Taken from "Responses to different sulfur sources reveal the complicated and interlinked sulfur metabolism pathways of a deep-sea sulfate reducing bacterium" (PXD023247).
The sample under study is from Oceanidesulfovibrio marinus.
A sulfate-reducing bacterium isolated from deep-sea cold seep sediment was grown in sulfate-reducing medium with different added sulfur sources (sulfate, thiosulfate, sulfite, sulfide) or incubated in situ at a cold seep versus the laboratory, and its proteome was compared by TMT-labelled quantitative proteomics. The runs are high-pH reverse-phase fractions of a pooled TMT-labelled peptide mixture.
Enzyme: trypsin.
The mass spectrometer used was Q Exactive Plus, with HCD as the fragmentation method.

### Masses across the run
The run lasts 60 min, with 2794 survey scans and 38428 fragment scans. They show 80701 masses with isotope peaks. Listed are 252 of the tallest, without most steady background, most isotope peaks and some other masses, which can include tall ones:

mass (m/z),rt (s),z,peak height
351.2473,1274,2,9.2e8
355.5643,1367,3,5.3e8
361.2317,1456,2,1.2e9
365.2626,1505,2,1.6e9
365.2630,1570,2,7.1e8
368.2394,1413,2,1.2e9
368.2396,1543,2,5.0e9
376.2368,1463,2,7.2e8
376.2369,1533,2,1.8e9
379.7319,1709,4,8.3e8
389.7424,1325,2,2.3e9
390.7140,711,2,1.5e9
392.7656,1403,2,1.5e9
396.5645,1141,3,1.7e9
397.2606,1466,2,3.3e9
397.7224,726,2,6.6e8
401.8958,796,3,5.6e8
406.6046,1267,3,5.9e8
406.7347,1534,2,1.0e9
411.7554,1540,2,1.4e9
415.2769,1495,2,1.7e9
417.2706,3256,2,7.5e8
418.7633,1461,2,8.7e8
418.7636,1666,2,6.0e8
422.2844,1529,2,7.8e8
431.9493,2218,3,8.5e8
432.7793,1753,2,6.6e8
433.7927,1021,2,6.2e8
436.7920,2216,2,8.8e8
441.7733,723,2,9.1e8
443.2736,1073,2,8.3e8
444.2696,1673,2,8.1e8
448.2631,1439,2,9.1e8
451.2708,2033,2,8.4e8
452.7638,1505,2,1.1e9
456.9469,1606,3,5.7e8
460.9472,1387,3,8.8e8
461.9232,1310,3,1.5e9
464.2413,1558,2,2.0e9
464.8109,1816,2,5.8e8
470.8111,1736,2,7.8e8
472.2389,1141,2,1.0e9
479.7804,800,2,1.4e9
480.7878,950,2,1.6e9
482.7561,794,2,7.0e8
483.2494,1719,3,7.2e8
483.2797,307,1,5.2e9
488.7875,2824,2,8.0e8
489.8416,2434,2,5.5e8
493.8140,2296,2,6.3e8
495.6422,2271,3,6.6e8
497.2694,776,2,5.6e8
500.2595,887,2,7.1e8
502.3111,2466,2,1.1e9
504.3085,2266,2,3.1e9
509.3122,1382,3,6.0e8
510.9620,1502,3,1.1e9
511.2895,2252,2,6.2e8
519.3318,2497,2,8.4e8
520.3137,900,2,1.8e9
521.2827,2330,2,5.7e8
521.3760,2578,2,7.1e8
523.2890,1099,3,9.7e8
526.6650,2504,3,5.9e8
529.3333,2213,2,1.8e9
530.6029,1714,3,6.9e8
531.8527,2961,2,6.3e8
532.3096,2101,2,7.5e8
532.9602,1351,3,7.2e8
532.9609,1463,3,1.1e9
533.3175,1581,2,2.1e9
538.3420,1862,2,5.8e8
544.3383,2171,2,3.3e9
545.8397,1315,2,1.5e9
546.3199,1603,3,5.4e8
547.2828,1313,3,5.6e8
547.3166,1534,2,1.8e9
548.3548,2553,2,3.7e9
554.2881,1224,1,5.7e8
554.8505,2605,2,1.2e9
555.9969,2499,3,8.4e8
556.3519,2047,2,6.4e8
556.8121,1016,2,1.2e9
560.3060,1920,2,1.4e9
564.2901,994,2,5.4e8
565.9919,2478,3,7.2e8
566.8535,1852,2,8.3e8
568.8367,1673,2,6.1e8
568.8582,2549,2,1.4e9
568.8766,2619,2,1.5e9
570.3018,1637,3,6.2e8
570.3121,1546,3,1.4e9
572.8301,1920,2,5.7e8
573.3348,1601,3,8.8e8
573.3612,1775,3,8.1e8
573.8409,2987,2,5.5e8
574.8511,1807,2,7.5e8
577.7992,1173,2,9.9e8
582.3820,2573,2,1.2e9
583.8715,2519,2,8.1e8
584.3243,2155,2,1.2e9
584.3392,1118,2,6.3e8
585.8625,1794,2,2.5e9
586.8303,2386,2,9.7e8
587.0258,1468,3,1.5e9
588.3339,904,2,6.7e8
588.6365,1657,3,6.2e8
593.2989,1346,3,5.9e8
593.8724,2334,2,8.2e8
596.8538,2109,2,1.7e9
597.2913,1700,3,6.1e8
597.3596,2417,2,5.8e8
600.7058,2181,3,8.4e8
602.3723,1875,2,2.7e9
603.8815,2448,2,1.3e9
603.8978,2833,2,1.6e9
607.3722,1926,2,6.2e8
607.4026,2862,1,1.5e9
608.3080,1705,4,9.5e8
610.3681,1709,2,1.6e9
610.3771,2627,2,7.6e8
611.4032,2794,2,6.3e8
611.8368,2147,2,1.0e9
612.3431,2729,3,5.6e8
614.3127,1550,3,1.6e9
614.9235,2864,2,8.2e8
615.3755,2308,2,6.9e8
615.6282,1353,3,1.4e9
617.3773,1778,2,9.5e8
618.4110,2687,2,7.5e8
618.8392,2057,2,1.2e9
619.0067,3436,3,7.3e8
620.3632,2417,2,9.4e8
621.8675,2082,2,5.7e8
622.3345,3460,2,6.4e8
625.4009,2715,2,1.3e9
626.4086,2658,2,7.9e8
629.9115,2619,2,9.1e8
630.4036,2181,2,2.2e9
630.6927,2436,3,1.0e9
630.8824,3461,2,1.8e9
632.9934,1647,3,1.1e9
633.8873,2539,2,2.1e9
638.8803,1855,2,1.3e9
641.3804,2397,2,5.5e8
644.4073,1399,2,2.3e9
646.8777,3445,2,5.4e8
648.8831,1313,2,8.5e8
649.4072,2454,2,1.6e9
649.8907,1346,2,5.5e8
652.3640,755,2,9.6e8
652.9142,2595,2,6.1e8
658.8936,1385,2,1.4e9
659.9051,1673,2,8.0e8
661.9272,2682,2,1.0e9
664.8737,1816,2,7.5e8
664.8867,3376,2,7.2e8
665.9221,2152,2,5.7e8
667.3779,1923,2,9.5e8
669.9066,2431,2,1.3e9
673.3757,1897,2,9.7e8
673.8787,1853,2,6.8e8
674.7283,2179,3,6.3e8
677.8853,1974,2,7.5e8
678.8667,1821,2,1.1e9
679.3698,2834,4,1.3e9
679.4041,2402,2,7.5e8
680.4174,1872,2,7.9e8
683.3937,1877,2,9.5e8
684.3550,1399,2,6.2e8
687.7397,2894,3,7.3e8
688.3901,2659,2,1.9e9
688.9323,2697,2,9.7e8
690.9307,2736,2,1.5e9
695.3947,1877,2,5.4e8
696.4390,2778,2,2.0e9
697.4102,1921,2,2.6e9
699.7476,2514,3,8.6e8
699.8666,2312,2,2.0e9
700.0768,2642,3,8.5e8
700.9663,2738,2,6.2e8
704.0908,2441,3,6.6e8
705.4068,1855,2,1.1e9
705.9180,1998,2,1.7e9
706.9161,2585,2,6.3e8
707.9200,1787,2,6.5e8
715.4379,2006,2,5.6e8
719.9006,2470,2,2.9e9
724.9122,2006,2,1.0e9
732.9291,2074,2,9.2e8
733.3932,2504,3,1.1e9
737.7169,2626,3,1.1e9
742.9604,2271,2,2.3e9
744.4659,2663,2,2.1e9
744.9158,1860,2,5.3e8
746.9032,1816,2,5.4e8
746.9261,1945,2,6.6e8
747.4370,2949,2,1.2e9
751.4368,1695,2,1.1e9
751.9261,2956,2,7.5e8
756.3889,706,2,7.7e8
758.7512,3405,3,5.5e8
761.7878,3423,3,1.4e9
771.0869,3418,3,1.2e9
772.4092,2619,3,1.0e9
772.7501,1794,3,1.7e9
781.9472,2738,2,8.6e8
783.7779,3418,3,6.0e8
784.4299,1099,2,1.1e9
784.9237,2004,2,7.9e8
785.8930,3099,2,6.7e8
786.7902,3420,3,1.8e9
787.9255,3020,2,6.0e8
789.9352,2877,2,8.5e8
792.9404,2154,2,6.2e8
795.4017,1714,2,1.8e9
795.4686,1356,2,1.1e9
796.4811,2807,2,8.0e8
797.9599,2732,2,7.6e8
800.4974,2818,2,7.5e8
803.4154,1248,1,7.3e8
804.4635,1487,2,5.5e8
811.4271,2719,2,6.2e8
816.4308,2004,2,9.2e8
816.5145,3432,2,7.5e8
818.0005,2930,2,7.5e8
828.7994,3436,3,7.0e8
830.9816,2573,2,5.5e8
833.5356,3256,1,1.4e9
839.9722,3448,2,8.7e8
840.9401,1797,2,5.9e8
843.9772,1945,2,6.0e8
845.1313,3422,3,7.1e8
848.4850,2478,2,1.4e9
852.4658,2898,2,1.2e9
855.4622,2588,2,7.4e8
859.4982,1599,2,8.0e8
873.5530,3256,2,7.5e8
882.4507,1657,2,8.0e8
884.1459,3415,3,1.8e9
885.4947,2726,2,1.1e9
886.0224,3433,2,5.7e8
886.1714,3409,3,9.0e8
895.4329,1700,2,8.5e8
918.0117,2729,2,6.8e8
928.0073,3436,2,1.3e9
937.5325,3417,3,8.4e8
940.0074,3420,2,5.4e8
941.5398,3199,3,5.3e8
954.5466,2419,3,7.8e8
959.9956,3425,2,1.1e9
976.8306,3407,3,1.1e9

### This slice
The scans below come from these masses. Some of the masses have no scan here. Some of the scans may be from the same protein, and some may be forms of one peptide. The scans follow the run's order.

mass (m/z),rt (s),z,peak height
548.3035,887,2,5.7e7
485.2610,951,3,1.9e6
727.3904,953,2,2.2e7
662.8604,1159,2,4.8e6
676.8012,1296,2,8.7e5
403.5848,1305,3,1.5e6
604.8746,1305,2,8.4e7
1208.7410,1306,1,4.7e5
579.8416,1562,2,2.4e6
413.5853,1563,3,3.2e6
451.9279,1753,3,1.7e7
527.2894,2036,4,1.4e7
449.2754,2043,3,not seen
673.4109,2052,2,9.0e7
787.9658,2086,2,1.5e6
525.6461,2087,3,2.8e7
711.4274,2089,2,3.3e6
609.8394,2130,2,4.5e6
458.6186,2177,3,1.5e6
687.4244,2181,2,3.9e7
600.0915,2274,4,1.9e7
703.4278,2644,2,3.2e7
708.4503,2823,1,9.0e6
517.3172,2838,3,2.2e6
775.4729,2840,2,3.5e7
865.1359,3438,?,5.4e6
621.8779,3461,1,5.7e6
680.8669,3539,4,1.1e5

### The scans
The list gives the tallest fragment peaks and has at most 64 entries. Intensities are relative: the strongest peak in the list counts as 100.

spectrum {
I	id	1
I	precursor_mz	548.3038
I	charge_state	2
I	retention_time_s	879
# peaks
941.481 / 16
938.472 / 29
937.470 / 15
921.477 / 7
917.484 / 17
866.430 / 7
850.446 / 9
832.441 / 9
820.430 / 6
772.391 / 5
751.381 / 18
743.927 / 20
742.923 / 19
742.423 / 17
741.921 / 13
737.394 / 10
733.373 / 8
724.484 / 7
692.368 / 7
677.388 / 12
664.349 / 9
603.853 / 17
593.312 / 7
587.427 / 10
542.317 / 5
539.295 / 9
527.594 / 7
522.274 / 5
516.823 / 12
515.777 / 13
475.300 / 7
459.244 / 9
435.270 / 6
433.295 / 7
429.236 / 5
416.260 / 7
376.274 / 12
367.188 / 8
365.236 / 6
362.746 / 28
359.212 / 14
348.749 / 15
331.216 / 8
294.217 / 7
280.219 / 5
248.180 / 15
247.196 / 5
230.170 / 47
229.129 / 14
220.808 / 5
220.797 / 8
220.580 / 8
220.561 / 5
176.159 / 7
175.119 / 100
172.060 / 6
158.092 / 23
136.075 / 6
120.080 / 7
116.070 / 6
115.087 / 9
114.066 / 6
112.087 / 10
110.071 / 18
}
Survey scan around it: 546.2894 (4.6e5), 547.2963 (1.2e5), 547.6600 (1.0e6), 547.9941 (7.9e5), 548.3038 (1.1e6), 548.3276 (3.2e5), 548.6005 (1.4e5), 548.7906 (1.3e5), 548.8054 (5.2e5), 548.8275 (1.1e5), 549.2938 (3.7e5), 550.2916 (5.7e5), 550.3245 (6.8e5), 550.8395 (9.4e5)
Suggested sequence: [TMT6plex]-EYAASVAR
Estimated confidence: 99%
Other candidates: nothing close
From: Flavodoxin family protein (DQK91_20205, A0A6P1ZBE6)
Fragment matches: 112.087: imm(R-NH3), 136.075: imm(Y), 158.092: y1-NH3+, 175.119: y1+, 229.129: y2-NH3+, 230.170: whole tag, 331.216: a1+, 359.212: b1+, 522.274: b2+, 539.295: parent-H2O++, 593.312: b3+, 664.349: b4+, 733.373: b5-H2O+, 737.394: y7+, 751.381: b5+, 832.441: b6-H2O+, 850.446: b6+
Probable second peptide in the scan: [TMT6plex]-K[TMT6plex]HPQQEFIR (3+), giving 435.270: y3+, 692.368: y5+, 724.484: b2+, 820.430: y6+, 917.484: y7+

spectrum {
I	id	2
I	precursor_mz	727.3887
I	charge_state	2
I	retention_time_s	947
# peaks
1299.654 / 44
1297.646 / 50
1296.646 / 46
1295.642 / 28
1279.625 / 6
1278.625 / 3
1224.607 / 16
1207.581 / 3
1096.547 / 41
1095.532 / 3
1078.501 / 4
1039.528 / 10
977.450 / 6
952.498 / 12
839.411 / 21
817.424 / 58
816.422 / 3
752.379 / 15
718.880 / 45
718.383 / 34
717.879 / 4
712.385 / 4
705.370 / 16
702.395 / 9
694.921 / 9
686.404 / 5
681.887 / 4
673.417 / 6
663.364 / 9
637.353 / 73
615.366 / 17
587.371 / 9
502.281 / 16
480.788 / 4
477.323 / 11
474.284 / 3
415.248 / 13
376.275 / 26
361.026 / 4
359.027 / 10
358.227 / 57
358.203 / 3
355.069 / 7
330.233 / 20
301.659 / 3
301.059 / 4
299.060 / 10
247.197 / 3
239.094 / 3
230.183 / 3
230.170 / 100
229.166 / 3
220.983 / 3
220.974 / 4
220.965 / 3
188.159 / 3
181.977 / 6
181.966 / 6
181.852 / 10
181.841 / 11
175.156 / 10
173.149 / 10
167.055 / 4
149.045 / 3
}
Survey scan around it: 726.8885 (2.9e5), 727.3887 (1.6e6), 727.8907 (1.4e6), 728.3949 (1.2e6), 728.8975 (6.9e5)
Suggested sequence: [TMT6plex]-QGSLSDC[Carbamidomethyl]TK[TMT6plex]
Estimated confidence: 99%
Other candidates: nothing close
From: Nitroreductase family protein (E8L03_16535, A0ABX6NIN8)
Fragment matches: 230.170: whole tag, 330.233: a1+, 358.227: b1+, 376.275: y1+, 415.248: b2+, 474.284: a3+, 477.323: y2+, 502.281: b3+, 587.371: a4+, 615.366: b4+, 637.353: y3+, 702.395: b5+, 718.383: parent-H2O++, 718.880: parent-NH3++, 752.379: y4+, 817.424: b6+, 839.411: y5+, 952.498: y6+, 977.450: b7+, 1039.528: y7+, 1078.501: b8+, 1096.547: y8+

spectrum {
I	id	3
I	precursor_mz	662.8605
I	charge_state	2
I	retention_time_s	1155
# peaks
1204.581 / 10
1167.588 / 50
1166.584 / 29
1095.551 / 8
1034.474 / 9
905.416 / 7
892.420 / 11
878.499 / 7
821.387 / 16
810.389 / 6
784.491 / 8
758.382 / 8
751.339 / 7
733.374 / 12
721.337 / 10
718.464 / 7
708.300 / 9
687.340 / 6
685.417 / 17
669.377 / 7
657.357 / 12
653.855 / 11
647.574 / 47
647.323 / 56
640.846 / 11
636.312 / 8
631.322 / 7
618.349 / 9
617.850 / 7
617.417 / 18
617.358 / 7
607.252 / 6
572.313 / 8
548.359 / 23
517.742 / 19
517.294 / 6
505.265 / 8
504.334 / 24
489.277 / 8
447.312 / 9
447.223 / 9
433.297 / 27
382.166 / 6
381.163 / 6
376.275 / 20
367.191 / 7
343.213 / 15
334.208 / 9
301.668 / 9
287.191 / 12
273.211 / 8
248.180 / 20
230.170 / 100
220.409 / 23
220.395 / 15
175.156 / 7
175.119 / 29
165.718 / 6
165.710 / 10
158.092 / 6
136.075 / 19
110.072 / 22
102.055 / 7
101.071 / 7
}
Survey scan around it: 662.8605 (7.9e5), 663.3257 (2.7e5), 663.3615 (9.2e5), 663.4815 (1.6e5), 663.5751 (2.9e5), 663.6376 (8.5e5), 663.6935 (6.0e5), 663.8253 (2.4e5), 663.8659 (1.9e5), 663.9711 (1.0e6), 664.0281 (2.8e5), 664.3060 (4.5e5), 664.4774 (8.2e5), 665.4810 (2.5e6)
Suggested sequence: [TMT6plex]-GC[Carbamidomethyl]C[Carbamidomethyl]TLAGK[TMT6plex]
Estimated confidence: 99%
Other candidates: nothing close
From: Flavodoxin family protein (DQK91_20205, A0A6P1ZBE6)
Fragment matches: 230.170: whole tag, 287.191: b1+, 376.275: y1+, 433.297: y2+, 447.223: b2+, 504.334: y3+, 607.252: b3+, 617.417: y4+, 653.855: parent-H2O++, 708.300: b4+, 718.464: y5+, 821.387: b5+, 878.499: y6+, 892.420: b6+

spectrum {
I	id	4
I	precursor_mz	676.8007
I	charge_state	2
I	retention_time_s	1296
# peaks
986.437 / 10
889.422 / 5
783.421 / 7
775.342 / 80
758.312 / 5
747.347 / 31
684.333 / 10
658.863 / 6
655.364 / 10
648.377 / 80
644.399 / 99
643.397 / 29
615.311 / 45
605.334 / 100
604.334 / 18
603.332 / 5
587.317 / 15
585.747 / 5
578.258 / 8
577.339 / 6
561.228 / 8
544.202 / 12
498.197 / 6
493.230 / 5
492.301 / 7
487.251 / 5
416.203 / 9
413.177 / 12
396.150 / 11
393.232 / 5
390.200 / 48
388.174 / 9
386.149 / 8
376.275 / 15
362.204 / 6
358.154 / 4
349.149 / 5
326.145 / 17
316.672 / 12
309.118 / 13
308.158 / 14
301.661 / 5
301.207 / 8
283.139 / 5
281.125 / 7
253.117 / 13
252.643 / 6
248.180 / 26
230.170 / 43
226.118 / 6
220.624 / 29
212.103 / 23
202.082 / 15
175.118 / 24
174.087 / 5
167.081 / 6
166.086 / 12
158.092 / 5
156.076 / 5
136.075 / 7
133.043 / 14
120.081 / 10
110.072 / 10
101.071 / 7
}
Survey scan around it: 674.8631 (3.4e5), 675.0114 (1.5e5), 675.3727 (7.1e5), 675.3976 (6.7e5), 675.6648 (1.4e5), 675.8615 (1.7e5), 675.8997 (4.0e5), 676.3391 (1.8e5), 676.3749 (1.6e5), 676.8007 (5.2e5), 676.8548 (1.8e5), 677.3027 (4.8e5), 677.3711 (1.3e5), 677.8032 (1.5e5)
Suggested sequence: [TMT6plex]-C[Carbamidomethyl]PQC[Carbamidomethyl]PNNSF
Estimated confidence: 99%
Other candidates: nothing close
From: Radical SAM protein (E8L03_13095, A0ABX6NJF3)
Fragment matches: 101.071: imm(Q), 120.081: imm(F), 133.043: imm(C(cam)), 166.086: y1+, 230.170: whole tag, 253.117: y2+, 326.145: int(PNN), 349.149: y3-H2O+, 362.204: a1+, 386.149: int(PQC[Carbamidomethyl]), 390.200: b1+, 413.177: int(PNNS), 487.251: b2+, 561.228: y5-NH3+, 578.258: y5+, 587.317: a3+, 615.311: b3+, 747.347: a4+, 758.312: b4-NH3+, 775.342: b4+, 986.437: b6+

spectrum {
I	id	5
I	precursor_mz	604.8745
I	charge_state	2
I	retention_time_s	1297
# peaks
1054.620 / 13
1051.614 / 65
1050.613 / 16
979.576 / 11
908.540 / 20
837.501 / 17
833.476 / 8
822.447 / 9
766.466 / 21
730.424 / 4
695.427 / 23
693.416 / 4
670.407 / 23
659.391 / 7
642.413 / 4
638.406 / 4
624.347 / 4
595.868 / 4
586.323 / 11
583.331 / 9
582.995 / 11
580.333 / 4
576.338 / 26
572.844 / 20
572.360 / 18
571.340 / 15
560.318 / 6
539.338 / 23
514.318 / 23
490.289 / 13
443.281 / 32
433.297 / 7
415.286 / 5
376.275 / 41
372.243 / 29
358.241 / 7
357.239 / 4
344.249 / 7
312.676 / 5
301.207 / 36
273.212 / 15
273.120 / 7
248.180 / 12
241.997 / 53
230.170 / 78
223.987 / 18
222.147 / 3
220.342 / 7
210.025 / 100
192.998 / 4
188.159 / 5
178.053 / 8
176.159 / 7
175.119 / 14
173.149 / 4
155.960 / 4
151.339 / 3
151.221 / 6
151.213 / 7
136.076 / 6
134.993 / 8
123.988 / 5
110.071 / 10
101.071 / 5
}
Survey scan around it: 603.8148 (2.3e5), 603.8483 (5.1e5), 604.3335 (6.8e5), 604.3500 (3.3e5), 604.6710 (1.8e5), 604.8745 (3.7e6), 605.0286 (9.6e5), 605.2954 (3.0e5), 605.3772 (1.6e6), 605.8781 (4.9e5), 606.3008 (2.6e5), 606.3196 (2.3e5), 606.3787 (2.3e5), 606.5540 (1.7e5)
Suggested sequence: [TMT6plex]-AAAAGVYK[TMT6plex]
Estimated confidence: 99%
Other candidates: nothing close
From: ABM domain-containing protein (E8L03_18285, A0ABX6NJG8)
Fragment matches: 136.076: imm(Y), 230.170: whole tag, 273.212: a1+, 301.207: b1+, 344.249: a2+, 372.243: b2+, 376.275: y1+, 415.286: a3+, 443.281: b3+, 514.318: b4+, 539.338: y2+, 571.340: b5+, 595.868: parent-H2O++, 638.406: y3+, 642.413: a6+, 670.407: b6+, 695.427: y4+, 766.466: y5+, 833.476: b7+, 837.501: y6+, 908.540: y7+

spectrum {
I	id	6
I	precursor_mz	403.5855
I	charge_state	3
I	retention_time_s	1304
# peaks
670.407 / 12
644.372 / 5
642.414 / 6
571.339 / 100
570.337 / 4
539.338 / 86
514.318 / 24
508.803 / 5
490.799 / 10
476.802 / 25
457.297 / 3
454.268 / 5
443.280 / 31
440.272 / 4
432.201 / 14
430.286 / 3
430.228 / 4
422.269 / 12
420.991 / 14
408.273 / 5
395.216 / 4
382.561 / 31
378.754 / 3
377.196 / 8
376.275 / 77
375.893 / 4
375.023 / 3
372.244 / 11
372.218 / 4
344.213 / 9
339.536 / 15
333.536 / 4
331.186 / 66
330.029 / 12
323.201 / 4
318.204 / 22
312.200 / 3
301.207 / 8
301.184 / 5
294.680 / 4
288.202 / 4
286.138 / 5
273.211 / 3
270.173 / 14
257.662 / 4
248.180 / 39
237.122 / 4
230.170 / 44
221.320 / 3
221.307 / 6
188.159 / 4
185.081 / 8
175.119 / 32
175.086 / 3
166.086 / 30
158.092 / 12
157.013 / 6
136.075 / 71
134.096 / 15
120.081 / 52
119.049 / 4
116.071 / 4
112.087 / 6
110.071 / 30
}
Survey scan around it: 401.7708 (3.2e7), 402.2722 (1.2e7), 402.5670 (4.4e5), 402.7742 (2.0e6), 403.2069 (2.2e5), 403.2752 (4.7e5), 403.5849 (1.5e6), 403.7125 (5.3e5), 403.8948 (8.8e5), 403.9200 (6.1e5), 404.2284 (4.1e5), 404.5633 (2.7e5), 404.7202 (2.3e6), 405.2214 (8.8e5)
The same neutral mass as scan 5, at another charge and at about the same time. Recurring here: scan 5's b1+, b2+, b3+, b4+, b5+, b6+, y1+ and y2+.
Suggested sequence: [TMT6plex]-AAAAGVYK[TMT6plex]
Estimated confidence: 99%
Other candidates: nothing close
From: ABM domain-containing protein (E8L03_18285, A0ABX6NJG8)
Fragment matches: 136.075: imm(Y), 230.170: whole tag, 270.173: y2++, 273.211: a1+, 301.207: b1+, 372.244: b2+, 376.275: y1+, 443.280: b3+, 514.318: b4+, 539.338: y2+, 571.339: b5+, 642.414: a6+, 670.407: b6+

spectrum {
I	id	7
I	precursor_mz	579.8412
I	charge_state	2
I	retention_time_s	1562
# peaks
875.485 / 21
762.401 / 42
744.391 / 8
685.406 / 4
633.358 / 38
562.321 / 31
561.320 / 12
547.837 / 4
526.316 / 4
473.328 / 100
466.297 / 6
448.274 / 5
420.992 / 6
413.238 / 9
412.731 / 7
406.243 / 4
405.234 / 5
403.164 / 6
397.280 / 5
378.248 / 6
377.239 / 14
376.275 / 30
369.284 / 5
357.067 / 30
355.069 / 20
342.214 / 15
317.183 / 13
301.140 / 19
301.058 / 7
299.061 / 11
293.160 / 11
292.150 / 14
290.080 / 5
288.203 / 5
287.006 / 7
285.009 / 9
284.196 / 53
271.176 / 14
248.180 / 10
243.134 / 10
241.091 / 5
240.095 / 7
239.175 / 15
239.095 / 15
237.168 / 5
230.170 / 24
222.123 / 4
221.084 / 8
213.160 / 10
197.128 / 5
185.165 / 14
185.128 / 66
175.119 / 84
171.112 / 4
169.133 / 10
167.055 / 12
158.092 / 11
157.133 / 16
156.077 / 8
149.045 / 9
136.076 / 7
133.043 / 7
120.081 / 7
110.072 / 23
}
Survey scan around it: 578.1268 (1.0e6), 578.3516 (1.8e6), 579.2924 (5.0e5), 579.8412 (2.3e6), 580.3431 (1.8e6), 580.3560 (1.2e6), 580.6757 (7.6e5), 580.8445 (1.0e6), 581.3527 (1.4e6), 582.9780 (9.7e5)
Suggested sequence: LAVIEC[Carbamidomethyl]PK[TMT6plex]
Estimated confidence: 99%
Other candidates: nothing close
From: Methyltransferase domain-containing protein (E8L03_16625, A0ABX6NL84)
Fragment matches: 133.043: imm(C(cam)), 157.133: a2+, 185.128: b2+, 230.170: whole tag, 284.196: b3+, 369.284: a4+, 376.275: y1+, 397.280: b4+, 403.164: int(IEC[Carbamidomethyl]), 413.238: int(AVIE), 473.328: y2+, 633.358: y3+, 744.391: y4-H2O+, 762.401: y4+, 875.485: y5+

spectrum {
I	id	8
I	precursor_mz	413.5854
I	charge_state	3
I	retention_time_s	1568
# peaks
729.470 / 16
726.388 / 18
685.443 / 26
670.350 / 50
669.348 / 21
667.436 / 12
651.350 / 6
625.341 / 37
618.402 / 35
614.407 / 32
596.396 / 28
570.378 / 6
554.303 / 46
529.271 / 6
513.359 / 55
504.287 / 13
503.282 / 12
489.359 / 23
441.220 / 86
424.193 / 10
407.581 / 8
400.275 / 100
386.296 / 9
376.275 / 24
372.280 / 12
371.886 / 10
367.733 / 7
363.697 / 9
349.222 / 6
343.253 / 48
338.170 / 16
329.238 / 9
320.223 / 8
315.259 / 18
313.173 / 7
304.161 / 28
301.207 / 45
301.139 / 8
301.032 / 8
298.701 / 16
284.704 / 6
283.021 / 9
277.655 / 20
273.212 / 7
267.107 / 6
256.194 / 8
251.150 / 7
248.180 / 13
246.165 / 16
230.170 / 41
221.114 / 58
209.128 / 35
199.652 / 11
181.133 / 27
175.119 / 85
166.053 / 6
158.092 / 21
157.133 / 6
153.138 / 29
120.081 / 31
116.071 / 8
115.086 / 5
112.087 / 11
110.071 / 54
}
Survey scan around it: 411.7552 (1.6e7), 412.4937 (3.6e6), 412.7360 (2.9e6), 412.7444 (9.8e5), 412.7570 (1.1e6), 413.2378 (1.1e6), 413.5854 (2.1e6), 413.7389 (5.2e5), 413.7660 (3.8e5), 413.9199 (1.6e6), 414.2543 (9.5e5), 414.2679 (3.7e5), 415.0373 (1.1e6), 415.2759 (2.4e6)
Suggested sequence: [TMT6plex]-AVLTALHER
Estimated confidence: 99%
Other candidates: nothing close
From: Nitroreductase family protein (E8L03_16535, A0ABX6NIN8)
Fragment matches: 110.071: imm(H), 112.087: imm(R-NH3), 158.092: y1-NH3+, 175.119: y1+, 221.114: y3++, 230.170: whole tag, 251.150: int(LH), 267.107: int(HE), 273.212: a1+, 277.655: y4++, 301.207: b1+, 304.161: y2+, 313.173: y5++, 363.697: y6++, 372.280: a2+, 400.275: b2+, 407.581: parent-H2O+++, 424.193: y3-NH3+, 441.220: y3+, 513.359: b3+, 554.303: y4+, 596.396: b4-H2O+, 614.407: b4+, 625.341: y5+, 667.436: b5-H2O+, 685.443: b5+, 726.388: y6+

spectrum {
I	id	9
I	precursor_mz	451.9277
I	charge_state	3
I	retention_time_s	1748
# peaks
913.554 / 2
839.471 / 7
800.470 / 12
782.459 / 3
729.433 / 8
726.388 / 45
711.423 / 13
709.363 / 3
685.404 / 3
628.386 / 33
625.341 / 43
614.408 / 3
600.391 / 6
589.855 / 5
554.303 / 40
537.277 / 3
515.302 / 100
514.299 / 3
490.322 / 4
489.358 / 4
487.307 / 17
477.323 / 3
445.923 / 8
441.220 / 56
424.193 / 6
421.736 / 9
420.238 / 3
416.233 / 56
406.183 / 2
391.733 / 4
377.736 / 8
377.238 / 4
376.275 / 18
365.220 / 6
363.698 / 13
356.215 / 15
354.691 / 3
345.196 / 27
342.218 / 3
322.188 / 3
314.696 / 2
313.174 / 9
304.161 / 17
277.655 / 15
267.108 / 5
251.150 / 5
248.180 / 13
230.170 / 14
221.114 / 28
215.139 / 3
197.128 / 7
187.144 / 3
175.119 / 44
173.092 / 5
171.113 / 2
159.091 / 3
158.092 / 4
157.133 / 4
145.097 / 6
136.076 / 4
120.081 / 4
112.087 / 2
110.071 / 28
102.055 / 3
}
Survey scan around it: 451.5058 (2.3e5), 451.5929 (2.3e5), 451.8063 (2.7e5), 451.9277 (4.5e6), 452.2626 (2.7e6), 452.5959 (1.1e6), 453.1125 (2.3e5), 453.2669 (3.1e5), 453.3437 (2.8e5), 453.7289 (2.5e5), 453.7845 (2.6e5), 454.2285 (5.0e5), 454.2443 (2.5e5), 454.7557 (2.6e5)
Relative to scan 8, the neutral mass is about 115.03 Da heavier. Shared peaks include scan 8's y3+, y3++, y4+, y4++, y5+, y5++, y6+ and y6++. Shifted by that mass: scan 8's b1+ to 416.233 (b2+ here), b2+ to 515.302 (b3+ here), b3+ to 628.386 (b4+ here), b4+ to 729.433 (b5+ here), b5+ to 800.470 (b6+ here).
Suggested sequence: [TMT6plex]-N[Deamidated]AVLTALHER
Estimated confidence: 99%
Other candidates: nothing close
From: Nitroreductase family protein (E8L03_16535, A0ABX6NIN8)
Fragment matches: 102.055: imm(E), 110.071: imm(H), 112.087: imm(R-NH3), 145.097: int(TA-CO), 158.092: y1-NH3+, 171.113: int(AV), 173.092: int(TA), 175.119: y1+, 187.144: int(LT-CO), 197.128: int(LT-H2O), 215.139: int(LT), 221.114: y3++, 230.170: whole tag, 251.150: int(LH), 267.108: int(HE), 277.655: y4++, 304.161: y2+, 313.174: y5++, 322.188: int(ALH), 345.196: b1+, 354.691: y6-H2O++, 363.698: y6++, 416.233: b2+, 420.238: y7++, 424.193: y3-NH3+, 441.220: y3+, 445.923: parent-H2O+++, 487.307: a3+, 515.302: b3+, 537.277: y4-NH3+, 554.303: y4+, 600.391: a4+, 625.341: y5+, 628.386: b4+, 709.363: y6-NH3+, 711.423: b5-H2O+, 726.388: y6+, 729.433: b5+, 782.459: b6-H2O+, 800.470: b6+, 839.471: y7+, 913.554: b7+

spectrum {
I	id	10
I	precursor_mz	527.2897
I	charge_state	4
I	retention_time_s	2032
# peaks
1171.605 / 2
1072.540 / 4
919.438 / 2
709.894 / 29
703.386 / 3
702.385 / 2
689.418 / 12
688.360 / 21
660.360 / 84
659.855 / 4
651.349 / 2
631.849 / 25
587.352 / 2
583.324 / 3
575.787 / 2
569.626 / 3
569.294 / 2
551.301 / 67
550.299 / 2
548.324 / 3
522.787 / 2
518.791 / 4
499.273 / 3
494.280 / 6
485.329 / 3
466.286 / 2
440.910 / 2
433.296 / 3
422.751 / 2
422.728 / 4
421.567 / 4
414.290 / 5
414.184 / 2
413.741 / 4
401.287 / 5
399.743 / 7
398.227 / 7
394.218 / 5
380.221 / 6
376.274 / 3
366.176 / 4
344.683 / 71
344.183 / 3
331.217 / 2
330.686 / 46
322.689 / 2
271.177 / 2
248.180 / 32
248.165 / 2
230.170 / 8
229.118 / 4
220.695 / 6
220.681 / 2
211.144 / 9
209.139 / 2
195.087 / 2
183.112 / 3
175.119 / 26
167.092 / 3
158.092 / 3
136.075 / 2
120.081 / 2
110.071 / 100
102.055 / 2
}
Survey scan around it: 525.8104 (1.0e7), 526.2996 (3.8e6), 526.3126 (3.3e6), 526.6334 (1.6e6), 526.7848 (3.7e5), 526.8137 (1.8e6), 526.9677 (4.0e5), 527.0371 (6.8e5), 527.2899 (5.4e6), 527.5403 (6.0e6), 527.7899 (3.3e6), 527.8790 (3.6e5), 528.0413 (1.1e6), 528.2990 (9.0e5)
Suggested sequence: no confident match

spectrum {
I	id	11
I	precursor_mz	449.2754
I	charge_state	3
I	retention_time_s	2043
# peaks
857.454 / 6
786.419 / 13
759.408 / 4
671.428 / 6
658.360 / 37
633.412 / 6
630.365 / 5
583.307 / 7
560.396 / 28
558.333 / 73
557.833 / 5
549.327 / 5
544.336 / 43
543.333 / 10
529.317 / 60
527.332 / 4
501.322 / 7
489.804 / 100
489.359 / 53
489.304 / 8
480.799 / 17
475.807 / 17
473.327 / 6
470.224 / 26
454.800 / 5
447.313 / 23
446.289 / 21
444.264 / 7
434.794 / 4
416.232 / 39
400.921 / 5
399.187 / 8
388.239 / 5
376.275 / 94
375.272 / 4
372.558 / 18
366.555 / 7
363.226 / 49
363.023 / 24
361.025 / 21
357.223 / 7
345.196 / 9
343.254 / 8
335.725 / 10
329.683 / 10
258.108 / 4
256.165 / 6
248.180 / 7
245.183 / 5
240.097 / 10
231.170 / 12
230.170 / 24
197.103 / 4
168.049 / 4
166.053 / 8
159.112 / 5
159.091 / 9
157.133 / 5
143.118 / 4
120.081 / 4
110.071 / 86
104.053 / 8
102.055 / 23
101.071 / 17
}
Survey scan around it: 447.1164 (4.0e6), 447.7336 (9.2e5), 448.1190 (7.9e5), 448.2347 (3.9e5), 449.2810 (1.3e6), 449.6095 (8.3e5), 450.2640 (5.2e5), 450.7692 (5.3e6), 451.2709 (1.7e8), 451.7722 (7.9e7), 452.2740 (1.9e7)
Suggested sequence: [TMT6plex]-DALEQALK[TMT6plex]
Estimated confidence: 99%
Other candidates: nothing close
From: Response regulator (DQK91_04875, A0A6P1ZLK6)
Fragment matches: 101.071: imm(Q), 102.055: imm(E), 230.170: whole tag, 245.183: y2++, 345.196: b1+, 376.275: y1+, 388.239: a2+, 416.232: b2+, 489.359: y2+, 529.317: b3+, 560.396: y3+, 630.365: a4+, 658.360: b4+, 671.428: y4-NH3+, 786.419: b5+, 857.454: b6+

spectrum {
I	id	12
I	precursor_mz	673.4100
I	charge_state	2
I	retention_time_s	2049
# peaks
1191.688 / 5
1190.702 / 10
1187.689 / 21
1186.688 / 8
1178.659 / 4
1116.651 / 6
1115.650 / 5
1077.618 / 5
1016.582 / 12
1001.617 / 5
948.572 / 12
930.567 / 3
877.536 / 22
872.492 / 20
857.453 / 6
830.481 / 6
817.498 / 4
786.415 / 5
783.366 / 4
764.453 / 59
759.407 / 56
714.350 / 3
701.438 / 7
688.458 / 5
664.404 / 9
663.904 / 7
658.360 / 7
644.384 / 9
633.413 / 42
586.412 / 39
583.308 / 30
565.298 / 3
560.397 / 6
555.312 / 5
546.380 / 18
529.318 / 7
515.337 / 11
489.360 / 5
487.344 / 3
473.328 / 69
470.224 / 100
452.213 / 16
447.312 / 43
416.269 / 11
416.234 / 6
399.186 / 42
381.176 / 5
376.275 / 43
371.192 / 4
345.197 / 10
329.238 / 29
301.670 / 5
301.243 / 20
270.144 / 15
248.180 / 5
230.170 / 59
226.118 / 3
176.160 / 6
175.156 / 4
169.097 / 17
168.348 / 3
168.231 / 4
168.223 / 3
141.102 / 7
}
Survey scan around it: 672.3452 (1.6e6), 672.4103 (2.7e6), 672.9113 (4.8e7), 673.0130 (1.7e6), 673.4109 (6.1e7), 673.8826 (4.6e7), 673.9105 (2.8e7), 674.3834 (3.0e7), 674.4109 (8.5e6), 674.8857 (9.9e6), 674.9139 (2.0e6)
The same neutral mass as scan 11, at another charge and at about the same time. Shared peaks include that scan's b2+, b3+, b4+, b5+, b6+, y1+, y2+ and y3+.
Suggested sequence: [TMT6plex]-DALEQALK[TMT6plex]
Estimated confidence: 90%
Other candidates: nothing close
From: Response regulator (DQK91_04875, A0A6P1ZLK6)
Fragment matches: 230.170: whole tag, 345.197: b1+, 376.275: y1+, 416.234: b2+, 489.360: y2+, 529.318: b3+, 560.397: y3+, 658.360: b4+, 664.404: parent-H2O++, 688.458: y4+, 786.415: b5+, 817.498: y5+, 857.453: b6+, 1001.617: y7+
Probable second peptide in the scan: [TMT6plex]-VSVEDIPK[TMT6plex] (2+), giving 416.269: b2+, 473.328: y2+, 515.337: b3+, 586.412: y3+, 644.384: b4+, 701.438: y4+, 759.407: b5+, 830.481: y5+, 872.492: b6+, 1016.582: y7+

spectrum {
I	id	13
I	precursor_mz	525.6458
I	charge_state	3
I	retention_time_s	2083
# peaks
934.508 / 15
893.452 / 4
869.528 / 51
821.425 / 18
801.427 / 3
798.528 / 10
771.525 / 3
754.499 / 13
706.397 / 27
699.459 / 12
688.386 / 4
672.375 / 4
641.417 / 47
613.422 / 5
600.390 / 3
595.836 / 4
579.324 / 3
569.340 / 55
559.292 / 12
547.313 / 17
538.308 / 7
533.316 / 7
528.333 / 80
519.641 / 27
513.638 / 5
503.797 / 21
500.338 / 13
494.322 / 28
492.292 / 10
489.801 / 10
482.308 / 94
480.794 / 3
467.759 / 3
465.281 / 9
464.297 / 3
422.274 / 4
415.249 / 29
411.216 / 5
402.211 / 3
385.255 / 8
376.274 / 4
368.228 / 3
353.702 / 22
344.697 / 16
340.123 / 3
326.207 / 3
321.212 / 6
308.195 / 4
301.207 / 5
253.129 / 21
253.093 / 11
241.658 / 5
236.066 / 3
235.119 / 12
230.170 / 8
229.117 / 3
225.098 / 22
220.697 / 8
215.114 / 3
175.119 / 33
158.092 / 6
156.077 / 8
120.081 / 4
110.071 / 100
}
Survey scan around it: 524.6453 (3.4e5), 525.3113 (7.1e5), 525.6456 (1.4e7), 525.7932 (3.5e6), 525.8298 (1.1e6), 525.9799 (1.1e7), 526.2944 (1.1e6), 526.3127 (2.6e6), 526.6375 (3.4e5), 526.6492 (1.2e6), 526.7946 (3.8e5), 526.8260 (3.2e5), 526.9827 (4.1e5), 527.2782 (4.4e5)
Suggested sequence: [TMT6plex]-ANLILDHSPPIR
Estimated confidence: 99%
Other candidates: nothing close
From: Radical SAM protein (E8L03_13095, A0ABX6NJF3)
Fragment matches: 110.071: imm(H), 158.092: y1-NH3+, 175.119: y1+, 225.098: int(HS), 229.117: int(LD), 230.170: whole tag, 241.658: y4++, 253.093: int(DH), 301.207: b1+, 308.195: int(PPI), 340.123: int(DHS), 344.697: y6-H2O++, 353.702: y6++, 368.228: y3-NH3+, 385.255: y3+, 402.211: y7-H2O++, 411.216: y7++, 415.249: b2+, 464.297: y4-H2O+, 465.281: y4-NH3+, 467.759: y8++, 482.308: y4+, 500.338: a3+, 503.797: b7++, 519.641: parent-H2O+++, 528.333: b3+, 538.308: b8-H2O++, 547.313: b8++, 569.340: y5+, 595.836: b9++, 613.422: a4+, 641.417: b4+, 688.386: y6-H2O+, 706.397: y6+, 754.499: b5+, 821.425: y7+, 869.528: b6+, 934.508: y8+

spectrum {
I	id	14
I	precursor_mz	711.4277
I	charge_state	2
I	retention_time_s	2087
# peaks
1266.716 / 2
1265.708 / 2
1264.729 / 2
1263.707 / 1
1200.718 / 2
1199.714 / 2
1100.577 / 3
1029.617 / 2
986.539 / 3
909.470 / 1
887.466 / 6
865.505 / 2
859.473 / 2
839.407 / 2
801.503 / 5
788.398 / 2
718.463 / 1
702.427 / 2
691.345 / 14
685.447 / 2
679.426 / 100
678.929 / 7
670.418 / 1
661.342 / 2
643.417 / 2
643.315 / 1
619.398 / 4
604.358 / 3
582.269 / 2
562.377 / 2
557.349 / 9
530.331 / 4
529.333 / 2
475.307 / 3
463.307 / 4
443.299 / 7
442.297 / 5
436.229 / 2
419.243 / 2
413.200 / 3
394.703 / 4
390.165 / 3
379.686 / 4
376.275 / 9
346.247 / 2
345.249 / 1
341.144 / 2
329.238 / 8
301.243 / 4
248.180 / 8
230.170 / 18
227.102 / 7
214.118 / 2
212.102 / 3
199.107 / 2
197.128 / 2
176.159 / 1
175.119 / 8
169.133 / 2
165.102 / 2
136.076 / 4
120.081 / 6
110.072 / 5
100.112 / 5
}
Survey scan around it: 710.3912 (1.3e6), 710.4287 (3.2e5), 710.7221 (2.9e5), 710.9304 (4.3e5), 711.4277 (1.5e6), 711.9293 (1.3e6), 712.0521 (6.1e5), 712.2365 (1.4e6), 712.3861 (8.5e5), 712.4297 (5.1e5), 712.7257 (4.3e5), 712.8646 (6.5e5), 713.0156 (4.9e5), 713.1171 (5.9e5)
Suggested sequence: [TMT6plex]-VLDM[Oxidation]VGVSK[TMT6plex]
Estimated confidence: 90%
Other candidates: nothing close
From: Response regulator (DQK91_04875, A0A6P1ZLK6)
Fragment matches: 230.170: whole tag, 301.243: a1+, 329.238: b1+, 376.275: y1+, 463.307: y2+, 557.349: b3+, 562.377: y3+, 619.398: y4+, 679.426: parent-CH4SO++, 718.463: y5+, 801.503: y6-CH4SO+, 865.505: y6+, 1029.617: y8-CH4SO+

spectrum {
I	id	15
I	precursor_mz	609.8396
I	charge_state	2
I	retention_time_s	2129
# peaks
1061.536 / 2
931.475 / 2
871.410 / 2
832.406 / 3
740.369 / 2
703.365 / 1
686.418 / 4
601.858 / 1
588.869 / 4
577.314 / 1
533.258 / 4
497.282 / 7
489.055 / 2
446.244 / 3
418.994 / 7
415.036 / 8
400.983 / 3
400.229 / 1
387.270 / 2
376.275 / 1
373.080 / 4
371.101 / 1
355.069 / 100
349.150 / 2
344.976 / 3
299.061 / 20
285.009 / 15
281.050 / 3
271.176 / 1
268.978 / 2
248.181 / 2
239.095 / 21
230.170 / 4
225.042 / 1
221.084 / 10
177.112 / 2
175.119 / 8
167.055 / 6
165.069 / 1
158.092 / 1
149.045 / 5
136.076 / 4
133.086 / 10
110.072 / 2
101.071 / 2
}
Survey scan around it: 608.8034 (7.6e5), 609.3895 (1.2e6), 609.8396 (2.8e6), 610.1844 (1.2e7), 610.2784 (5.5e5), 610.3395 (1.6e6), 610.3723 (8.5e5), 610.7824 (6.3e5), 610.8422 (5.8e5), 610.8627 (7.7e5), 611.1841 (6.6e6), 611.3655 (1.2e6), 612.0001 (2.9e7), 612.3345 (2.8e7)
Suggested sequence: [TMT6plex]-GMDGIEVLR
Estimated confidence: 75%
Other candidates: nothing close
From: Response regulator (DQK91_04875, A0A6P1ZLK6), if the peptide is right
Fragment matches: 158.092: y1-NH3+, 175.119: y1+, 230.170: whole tag, 271.176: y2-NH3+, 387.270: y3+, 533.258: b3+, 686.418: y6+, 703.365: b5+, 832.406: b6+, 931.475: b7+

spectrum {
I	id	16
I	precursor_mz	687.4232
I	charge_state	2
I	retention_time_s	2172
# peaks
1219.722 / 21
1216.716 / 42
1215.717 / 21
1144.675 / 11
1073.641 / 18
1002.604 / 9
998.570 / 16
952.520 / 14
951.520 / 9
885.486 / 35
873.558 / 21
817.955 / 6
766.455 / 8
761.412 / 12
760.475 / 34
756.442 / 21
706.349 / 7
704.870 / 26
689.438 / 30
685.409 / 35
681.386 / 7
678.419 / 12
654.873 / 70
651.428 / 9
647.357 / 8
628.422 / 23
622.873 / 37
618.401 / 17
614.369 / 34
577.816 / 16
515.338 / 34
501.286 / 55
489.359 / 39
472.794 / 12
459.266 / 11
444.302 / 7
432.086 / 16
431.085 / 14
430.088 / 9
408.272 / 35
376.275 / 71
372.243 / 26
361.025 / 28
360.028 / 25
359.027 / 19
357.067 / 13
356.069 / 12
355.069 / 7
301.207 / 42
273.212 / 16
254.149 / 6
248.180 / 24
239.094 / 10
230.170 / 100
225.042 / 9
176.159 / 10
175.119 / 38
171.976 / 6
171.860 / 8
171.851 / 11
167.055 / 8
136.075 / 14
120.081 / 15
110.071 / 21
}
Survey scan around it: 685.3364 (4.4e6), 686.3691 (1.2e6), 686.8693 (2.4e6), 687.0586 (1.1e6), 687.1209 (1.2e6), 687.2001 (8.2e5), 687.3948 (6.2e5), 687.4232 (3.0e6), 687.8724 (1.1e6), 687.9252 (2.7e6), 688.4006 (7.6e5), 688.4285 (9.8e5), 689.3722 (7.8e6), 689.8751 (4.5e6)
Suggested sequence: [TMT6plex]-AAELAAEIK[TMT6plex]
Estimated confidence: 99%
Other candidates: nothing close
From: Methyltransferase domain-containing protein (E8L03_16625, A0ABX6NL84)
Fragment matches: 230.170: whole tag, 273.212: a1+, 301.207: b1+, 372.243: b2+, 376.275: y1+, 489.359: y2+, 501.286: b3+, 614.369: b4+, 618.401: y3+, 678.419: parent-H2O++, 685.409: b5+, 689.438: y4+, 756.442: b6+, 760.475: y5+, 873.558: y6+, 885.486: b7+, 998.570: b8+, 1002.604: y7+, 1073.641: y8+

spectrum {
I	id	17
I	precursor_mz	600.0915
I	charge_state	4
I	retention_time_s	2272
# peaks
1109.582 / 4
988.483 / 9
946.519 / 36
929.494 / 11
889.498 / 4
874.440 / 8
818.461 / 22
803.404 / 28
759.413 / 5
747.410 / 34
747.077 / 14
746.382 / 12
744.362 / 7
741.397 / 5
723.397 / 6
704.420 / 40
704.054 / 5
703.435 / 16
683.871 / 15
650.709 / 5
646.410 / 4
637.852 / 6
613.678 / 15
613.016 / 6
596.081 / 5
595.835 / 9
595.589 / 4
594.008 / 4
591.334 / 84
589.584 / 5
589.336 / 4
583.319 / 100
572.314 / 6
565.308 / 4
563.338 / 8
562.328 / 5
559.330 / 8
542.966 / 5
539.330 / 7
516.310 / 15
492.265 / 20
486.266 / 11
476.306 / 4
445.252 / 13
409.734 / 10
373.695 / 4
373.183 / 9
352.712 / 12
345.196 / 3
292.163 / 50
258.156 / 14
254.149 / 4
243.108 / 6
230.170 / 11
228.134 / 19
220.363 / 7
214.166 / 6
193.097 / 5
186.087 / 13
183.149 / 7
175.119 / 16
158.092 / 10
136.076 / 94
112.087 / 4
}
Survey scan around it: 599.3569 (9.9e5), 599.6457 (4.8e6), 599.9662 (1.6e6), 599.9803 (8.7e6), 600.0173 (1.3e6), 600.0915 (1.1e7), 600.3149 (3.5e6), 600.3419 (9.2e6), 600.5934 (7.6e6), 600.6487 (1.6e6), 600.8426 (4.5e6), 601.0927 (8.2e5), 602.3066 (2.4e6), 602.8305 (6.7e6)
Suggested sequence: unidentified

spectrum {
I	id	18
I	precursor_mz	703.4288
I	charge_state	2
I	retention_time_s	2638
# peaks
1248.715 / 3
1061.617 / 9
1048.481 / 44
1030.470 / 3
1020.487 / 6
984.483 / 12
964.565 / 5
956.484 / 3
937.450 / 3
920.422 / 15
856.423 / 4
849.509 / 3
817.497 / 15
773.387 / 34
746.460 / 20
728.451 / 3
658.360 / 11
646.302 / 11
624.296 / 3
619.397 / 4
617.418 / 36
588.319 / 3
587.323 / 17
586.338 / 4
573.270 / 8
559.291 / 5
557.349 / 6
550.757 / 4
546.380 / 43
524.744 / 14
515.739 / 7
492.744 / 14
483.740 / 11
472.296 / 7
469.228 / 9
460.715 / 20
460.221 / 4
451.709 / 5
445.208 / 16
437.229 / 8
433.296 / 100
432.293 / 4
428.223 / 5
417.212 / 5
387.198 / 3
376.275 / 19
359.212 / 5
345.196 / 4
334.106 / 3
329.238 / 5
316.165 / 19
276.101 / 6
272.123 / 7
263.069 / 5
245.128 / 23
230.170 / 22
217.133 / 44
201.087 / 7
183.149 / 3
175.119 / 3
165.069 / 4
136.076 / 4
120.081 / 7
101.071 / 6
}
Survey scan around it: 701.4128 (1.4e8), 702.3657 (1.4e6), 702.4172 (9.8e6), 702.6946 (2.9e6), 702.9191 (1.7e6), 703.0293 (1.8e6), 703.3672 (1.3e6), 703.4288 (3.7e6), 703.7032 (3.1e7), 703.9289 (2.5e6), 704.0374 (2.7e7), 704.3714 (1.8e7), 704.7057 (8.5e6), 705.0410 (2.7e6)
Against scan 14, this peptide measures about 16.00 Da lighter. The peaks in common include scan 14's b1+, b3+, y1+ and y4+. Shifted by that mass: that scan's y6+ to 849.509.
Suggested sequence: [TMT6plex]-VLDMVGVSK[TMT6plex]
Estimated confidence: 90%
Other candidates: nothing close
From: Response regulator (DQK91_04875, A0A6P1ZLK6)
Fragment matches: 230.170: whole tag, 329.238: b1+, 376.275: y1+, 557.349: b3+, 619.397: y4+, 849.509: y6+
Probable second peptide in the scan: [TMT6plex]-EIDADM[Oxidation]QPFAEALGK[TMT6plex] (3+), giving 433.296: y2+, 472.296: b2+, 546.380: y3+, 587.323: b3+, 617.418: y4+, 658.360: b4+, 746.460: y5+, 773.387: b5+, 817.497: y6+, 920.422: b6+, 964.565: y7+, 1048.481: b7+, 1061.617: y8+

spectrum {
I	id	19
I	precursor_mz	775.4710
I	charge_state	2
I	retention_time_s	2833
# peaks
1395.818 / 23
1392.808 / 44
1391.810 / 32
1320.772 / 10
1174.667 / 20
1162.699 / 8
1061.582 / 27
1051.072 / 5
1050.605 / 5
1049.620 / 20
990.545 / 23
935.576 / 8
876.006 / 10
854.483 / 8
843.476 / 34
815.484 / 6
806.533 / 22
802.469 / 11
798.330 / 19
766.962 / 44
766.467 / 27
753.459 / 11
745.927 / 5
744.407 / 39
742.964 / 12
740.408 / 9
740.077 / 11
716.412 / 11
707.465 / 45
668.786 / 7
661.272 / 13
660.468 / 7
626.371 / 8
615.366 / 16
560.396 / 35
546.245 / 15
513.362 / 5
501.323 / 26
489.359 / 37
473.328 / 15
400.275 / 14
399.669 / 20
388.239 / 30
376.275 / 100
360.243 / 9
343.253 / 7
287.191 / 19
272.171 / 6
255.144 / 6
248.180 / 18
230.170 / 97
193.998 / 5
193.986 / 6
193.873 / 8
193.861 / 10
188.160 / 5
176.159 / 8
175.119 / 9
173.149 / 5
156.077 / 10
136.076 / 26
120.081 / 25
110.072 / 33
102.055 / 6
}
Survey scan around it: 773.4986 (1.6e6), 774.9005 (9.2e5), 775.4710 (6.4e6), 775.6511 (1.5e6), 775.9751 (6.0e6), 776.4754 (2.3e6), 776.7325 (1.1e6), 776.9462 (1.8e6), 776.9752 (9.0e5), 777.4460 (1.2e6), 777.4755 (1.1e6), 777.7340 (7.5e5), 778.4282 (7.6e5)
Suggested sequence: [TMT6plex]-GTINEVFALK[TMT6plex]
Estimated confidence: 99%
Other candidates: nothing close
From: ABC transporter ATP-binding protein (DQK91_20675, A0A6P1ZA87)
Fragment matches: 102.055: imm(E), 120.081: imm(F), 230.170: whole tag, 287.191: b1+, 360.243: a2+, 376.275: y1+, 388.239: b2+, 473.328: a3+, 489.359: y2+, 501.323: b3+, 560.396: y3+, 615.366: b4+, 707.465: y4+, 716.412: a5+, 744.407: b5+, 766.467: parent-H2O++, 766.962: parent-NH3++, 806.533: y5+, 815.484: a6+, 843.476: b6+, 935.576: y6+, 990.545: b7+, 1049.620: y7+, 1061.582: b8+, 1162.699: y8+, 1174.667: b9+
Probable second peptide in the scan: [TMT6plex]-GLPELDGLNRPVLFYGETVHDNC[Carbamidomethyl]PR (4+), giving 175.119: y1+, 272.171: y2+, 400.275: b2+, 546.245: y4+, 626.371: b4+, 661.272: y5+, 798.330: y6+, 854.483: b6+

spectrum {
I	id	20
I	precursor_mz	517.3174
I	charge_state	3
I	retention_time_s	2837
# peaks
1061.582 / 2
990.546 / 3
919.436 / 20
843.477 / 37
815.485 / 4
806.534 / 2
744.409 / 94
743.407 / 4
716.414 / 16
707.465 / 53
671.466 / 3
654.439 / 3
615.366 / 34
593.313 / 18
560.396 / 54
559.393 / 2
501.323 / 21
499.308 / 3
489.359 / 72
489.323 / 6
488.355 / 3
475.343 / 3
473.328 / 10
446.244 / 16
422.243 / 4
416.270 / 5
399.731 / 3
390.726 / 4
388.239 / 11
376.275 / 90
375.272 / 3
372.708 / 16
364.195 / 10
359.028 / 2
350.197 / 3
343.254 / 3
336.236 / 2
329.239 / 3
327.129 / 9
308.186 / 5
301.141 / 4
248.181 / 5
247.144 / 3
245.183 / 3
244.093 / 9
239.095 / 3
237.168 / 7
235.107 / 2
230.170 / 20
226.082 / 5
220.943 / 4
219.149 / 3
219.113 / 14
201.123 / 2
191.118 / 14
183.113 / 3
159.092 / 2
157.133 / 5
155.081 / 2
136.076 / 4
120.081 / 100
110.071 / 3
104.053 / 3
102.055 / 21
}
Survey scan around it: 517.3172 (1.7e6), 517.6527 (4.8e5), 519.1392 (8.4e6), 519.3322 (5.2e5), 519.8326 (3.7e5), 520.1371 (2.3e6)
The same neutral mass as scan 19, at another charge and at about the same time. The peaks in common include scan 19's b6+, b7+, b8+, y1+, y2+, y3+, y4+ and y5+.
Suggested sequence: [TMT6plex]-GTINEVFALK[TMT6plex]
Estimated confidence: 99%
Other candidates: nothing close
From: ABC transporter ATP-binding protein (DQK91_20675, A0A6P1ZA87)
Fragment matches: 102.055: imm(E), 120.081: imm(F), 191.118: int(FA-CO), 219.113: int(FA), 219.149: int(VF-CO), 226.082: int(NE-H2O), 230.170: whole tag, 244.093: int(NE), 245.183: y2++, 247.144: int(VF), 376.275: y1+, 388.239: b2+, 473.328: a3+, 489.359: y2+, 501.323: b3+, 560.396: y3+, 615.366: b4+, 707.465: y4+, 716.414: a5+, 744.409: b5+, 806.534: y5+, 815.485: a6+, 843.477: b6+, 990.546: b7+, 1061.582: b8+

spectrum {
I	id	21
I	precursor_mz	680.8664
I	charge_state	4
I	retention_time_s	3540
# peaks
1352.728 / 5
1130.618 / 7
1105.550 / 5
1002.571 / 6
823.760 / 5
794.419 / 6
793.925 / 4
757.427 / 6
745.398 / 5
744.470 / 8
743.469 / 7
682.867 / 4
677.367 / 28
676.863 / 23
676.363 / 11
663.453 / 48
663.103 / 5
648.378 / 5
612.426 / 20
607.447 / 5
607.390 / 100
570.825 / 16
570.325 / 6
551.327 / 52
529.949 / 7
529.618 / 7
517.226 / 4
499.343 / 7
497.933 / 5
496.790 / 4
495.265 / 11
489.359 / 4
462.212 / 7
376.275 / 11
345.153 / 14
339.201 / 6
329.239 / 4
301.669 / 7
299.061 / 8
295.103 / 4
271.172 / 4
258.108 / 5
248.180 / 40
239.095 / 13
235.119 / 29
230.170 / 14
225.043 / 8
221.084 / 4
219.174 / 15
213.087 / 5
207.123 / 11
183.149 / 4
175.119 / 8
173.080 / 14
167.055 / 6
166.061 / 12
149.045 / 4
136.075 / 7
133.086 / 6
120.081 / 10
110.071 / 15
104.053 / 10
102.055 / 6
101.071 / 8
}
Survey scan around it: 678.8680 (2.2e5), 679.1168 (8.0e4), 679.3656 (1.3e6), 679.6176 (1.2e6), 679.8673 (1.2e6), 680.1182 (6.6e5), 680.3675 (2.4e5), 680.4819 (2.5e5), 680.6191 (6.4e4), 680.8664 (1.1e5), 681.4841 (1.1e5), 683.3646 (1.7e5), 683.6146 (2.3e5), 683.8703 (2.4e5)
Suggested sequence: no confident match

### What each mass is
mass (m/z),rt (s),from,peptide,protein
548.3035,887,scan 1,[TMT6plex]-EYAASVAR,Flavodoxin family protein (A0A6P1ZBE6)
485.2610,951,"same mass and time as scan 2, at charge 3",[TMT6plex]-QGSLSDC[Carbamidomethyl]TK[TMT6plex],Nitroreductase family protein (A0ABX6NIN8)
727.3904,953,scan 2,[TMT6plex]-QGSLSDC[Carbamidomethyl]TK[TMT6plex],Nitroreductase family protein (A0ABX6NIN8)
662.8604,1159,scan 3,[TMT6plex]-GC[Carbamidomethyl]C[Carbamidomethyl]TLAGK[TMT6plex],Flavodoxin family protein (A0A6P1ZBE6)
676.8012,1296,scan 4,[TMT6plex]-C[Carbamidomethyl]PQC[Carbamidomethyl]PNNSF,Radical SAM protein (A0ABX6NJF3)
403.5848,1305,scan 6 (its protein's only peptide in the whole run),[TMT6plex]-AAAAGVYK[TMT6plex],ABM domain-containing protein (A0ABX6NJG8) (rests on one peptide)
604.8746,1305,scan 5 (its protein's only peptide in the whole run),[TMT6plex]-AAAAGVYK[TMT6plex],ABM domain-containing protein (A0ABX6NJG8) (rests on one peptide)
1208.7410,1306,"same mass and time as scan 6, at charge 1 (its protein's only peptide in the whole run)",[TMT6plex]-AAAAGVYK[TMT6plex],ABM domain-containing protein (A0ABX6NJG8) (rests on one peptide)
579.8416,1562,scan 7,LAVIEC[Carbamidomethyl]PK[TMT6plex],Methyltransferase domain-containing protein (A0ABX6NL84)
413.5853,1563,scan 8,[TMT6plex]-AVLTALHER,Nitroreductase family protein (A0ABX6NIN8)
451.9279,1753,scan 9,[TMT6plex]-N[Deamidated]AVLTALHER,Nitroreductase family protein (A0ABX6NIN8)
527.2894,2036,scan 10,not assigned,-
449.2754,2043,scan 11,[TMT6plex]-DALEQALK[TMT6plex],Response regulator (A0A6P1ZLK6)
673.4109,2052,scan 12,[TMT6plex]-DALEQALK[TMT6plex],Response regulator (A0A6P1ZLK6)
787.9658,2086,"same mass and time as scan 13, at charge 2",[TMT6plex]-ANLILDHSPPIR,Radical SAM protein (A0ABX6NJF3)
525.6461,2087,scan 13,[TMT6plex]-ANLILDHSPPIR,Radical SAM protein (A0ABX6NJF3)
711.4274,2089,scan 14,[TMT6plex]-VLDM[Oxidation]VGVSK[TMT6plex],Response regulator (A0A6P1ZLK6)
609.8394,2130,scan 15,[TMT6plex]-GMDGIEVLR (uncertain),"Response regulator (A0A6P1ZLK6), if the peptide is right"
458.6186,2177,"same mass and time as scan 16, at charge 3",[TMT6plex]-AAELAAEIK[TMT6plex],Methyltransferase domain-containing protein (A0ABX6NL84)
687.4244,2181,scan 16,[TMT6plex]-AAELAAEIK[TMT6plex],Methyltransferase domain-containing protein (A0ABX6NL84)
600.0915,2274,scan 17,not assigned,-
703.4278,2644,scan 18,[TMT6plex]-VLDMVGVSK[TMT6plex],Response regulator (A0A6P1ZLK6)
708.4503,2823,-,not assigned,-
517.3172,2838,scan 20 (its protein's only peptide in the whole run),[TMT6plex]-GTINEVFALK[TMT6plex],ABC transporter ATP-binding protein (A0A6P1ZA87) (rests on one peptide)
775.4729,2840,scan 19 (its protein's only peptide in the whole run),[TMT6plex]-GTINEVFALK[TMT6plex],ABC transporter ATP-binding protein (A0A6P1ZA87) (rests on one peptide)
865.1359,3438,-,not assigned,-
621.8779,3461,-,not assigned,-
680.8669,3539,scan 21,not assigned,-

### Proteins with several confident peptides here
- Scans 1 and 3: 2 peptides of Flavodoxin family protein (DQK91_20205, A0A6P1ZBE6). These scans cover residues 58-65 and 185-192 of its 199 residues.
- Scans 2, 8 and 9: 3 peptides of Nitroreductase family protein (E8L03_16535, A0ABX6NIN8). These scans cover residues 7-16 and 63-71 of its 174 residues.
- Scans 4 and 13: 2 peptides of Radical SAM protein (E8L03_13095, A0ABX6NJF3). These scans cover residues 151-159 and 226-237 of its 493 residues.
- Scans 7 and 16: 2 peptides of Methyltransferase domain-containing protein (E8L03_16625, A0ABX6NL84). These scans cover residues 181-189 and 198-205 of its 252 residues.
- Scans 11, 12, 14 and 18: 2 peptides of Response regulator (DQK91_04875, A0A6P1ZLK6). These scans cover residues 106-113 and 213-221 of its 239 residues. Scan 15 may belong here too.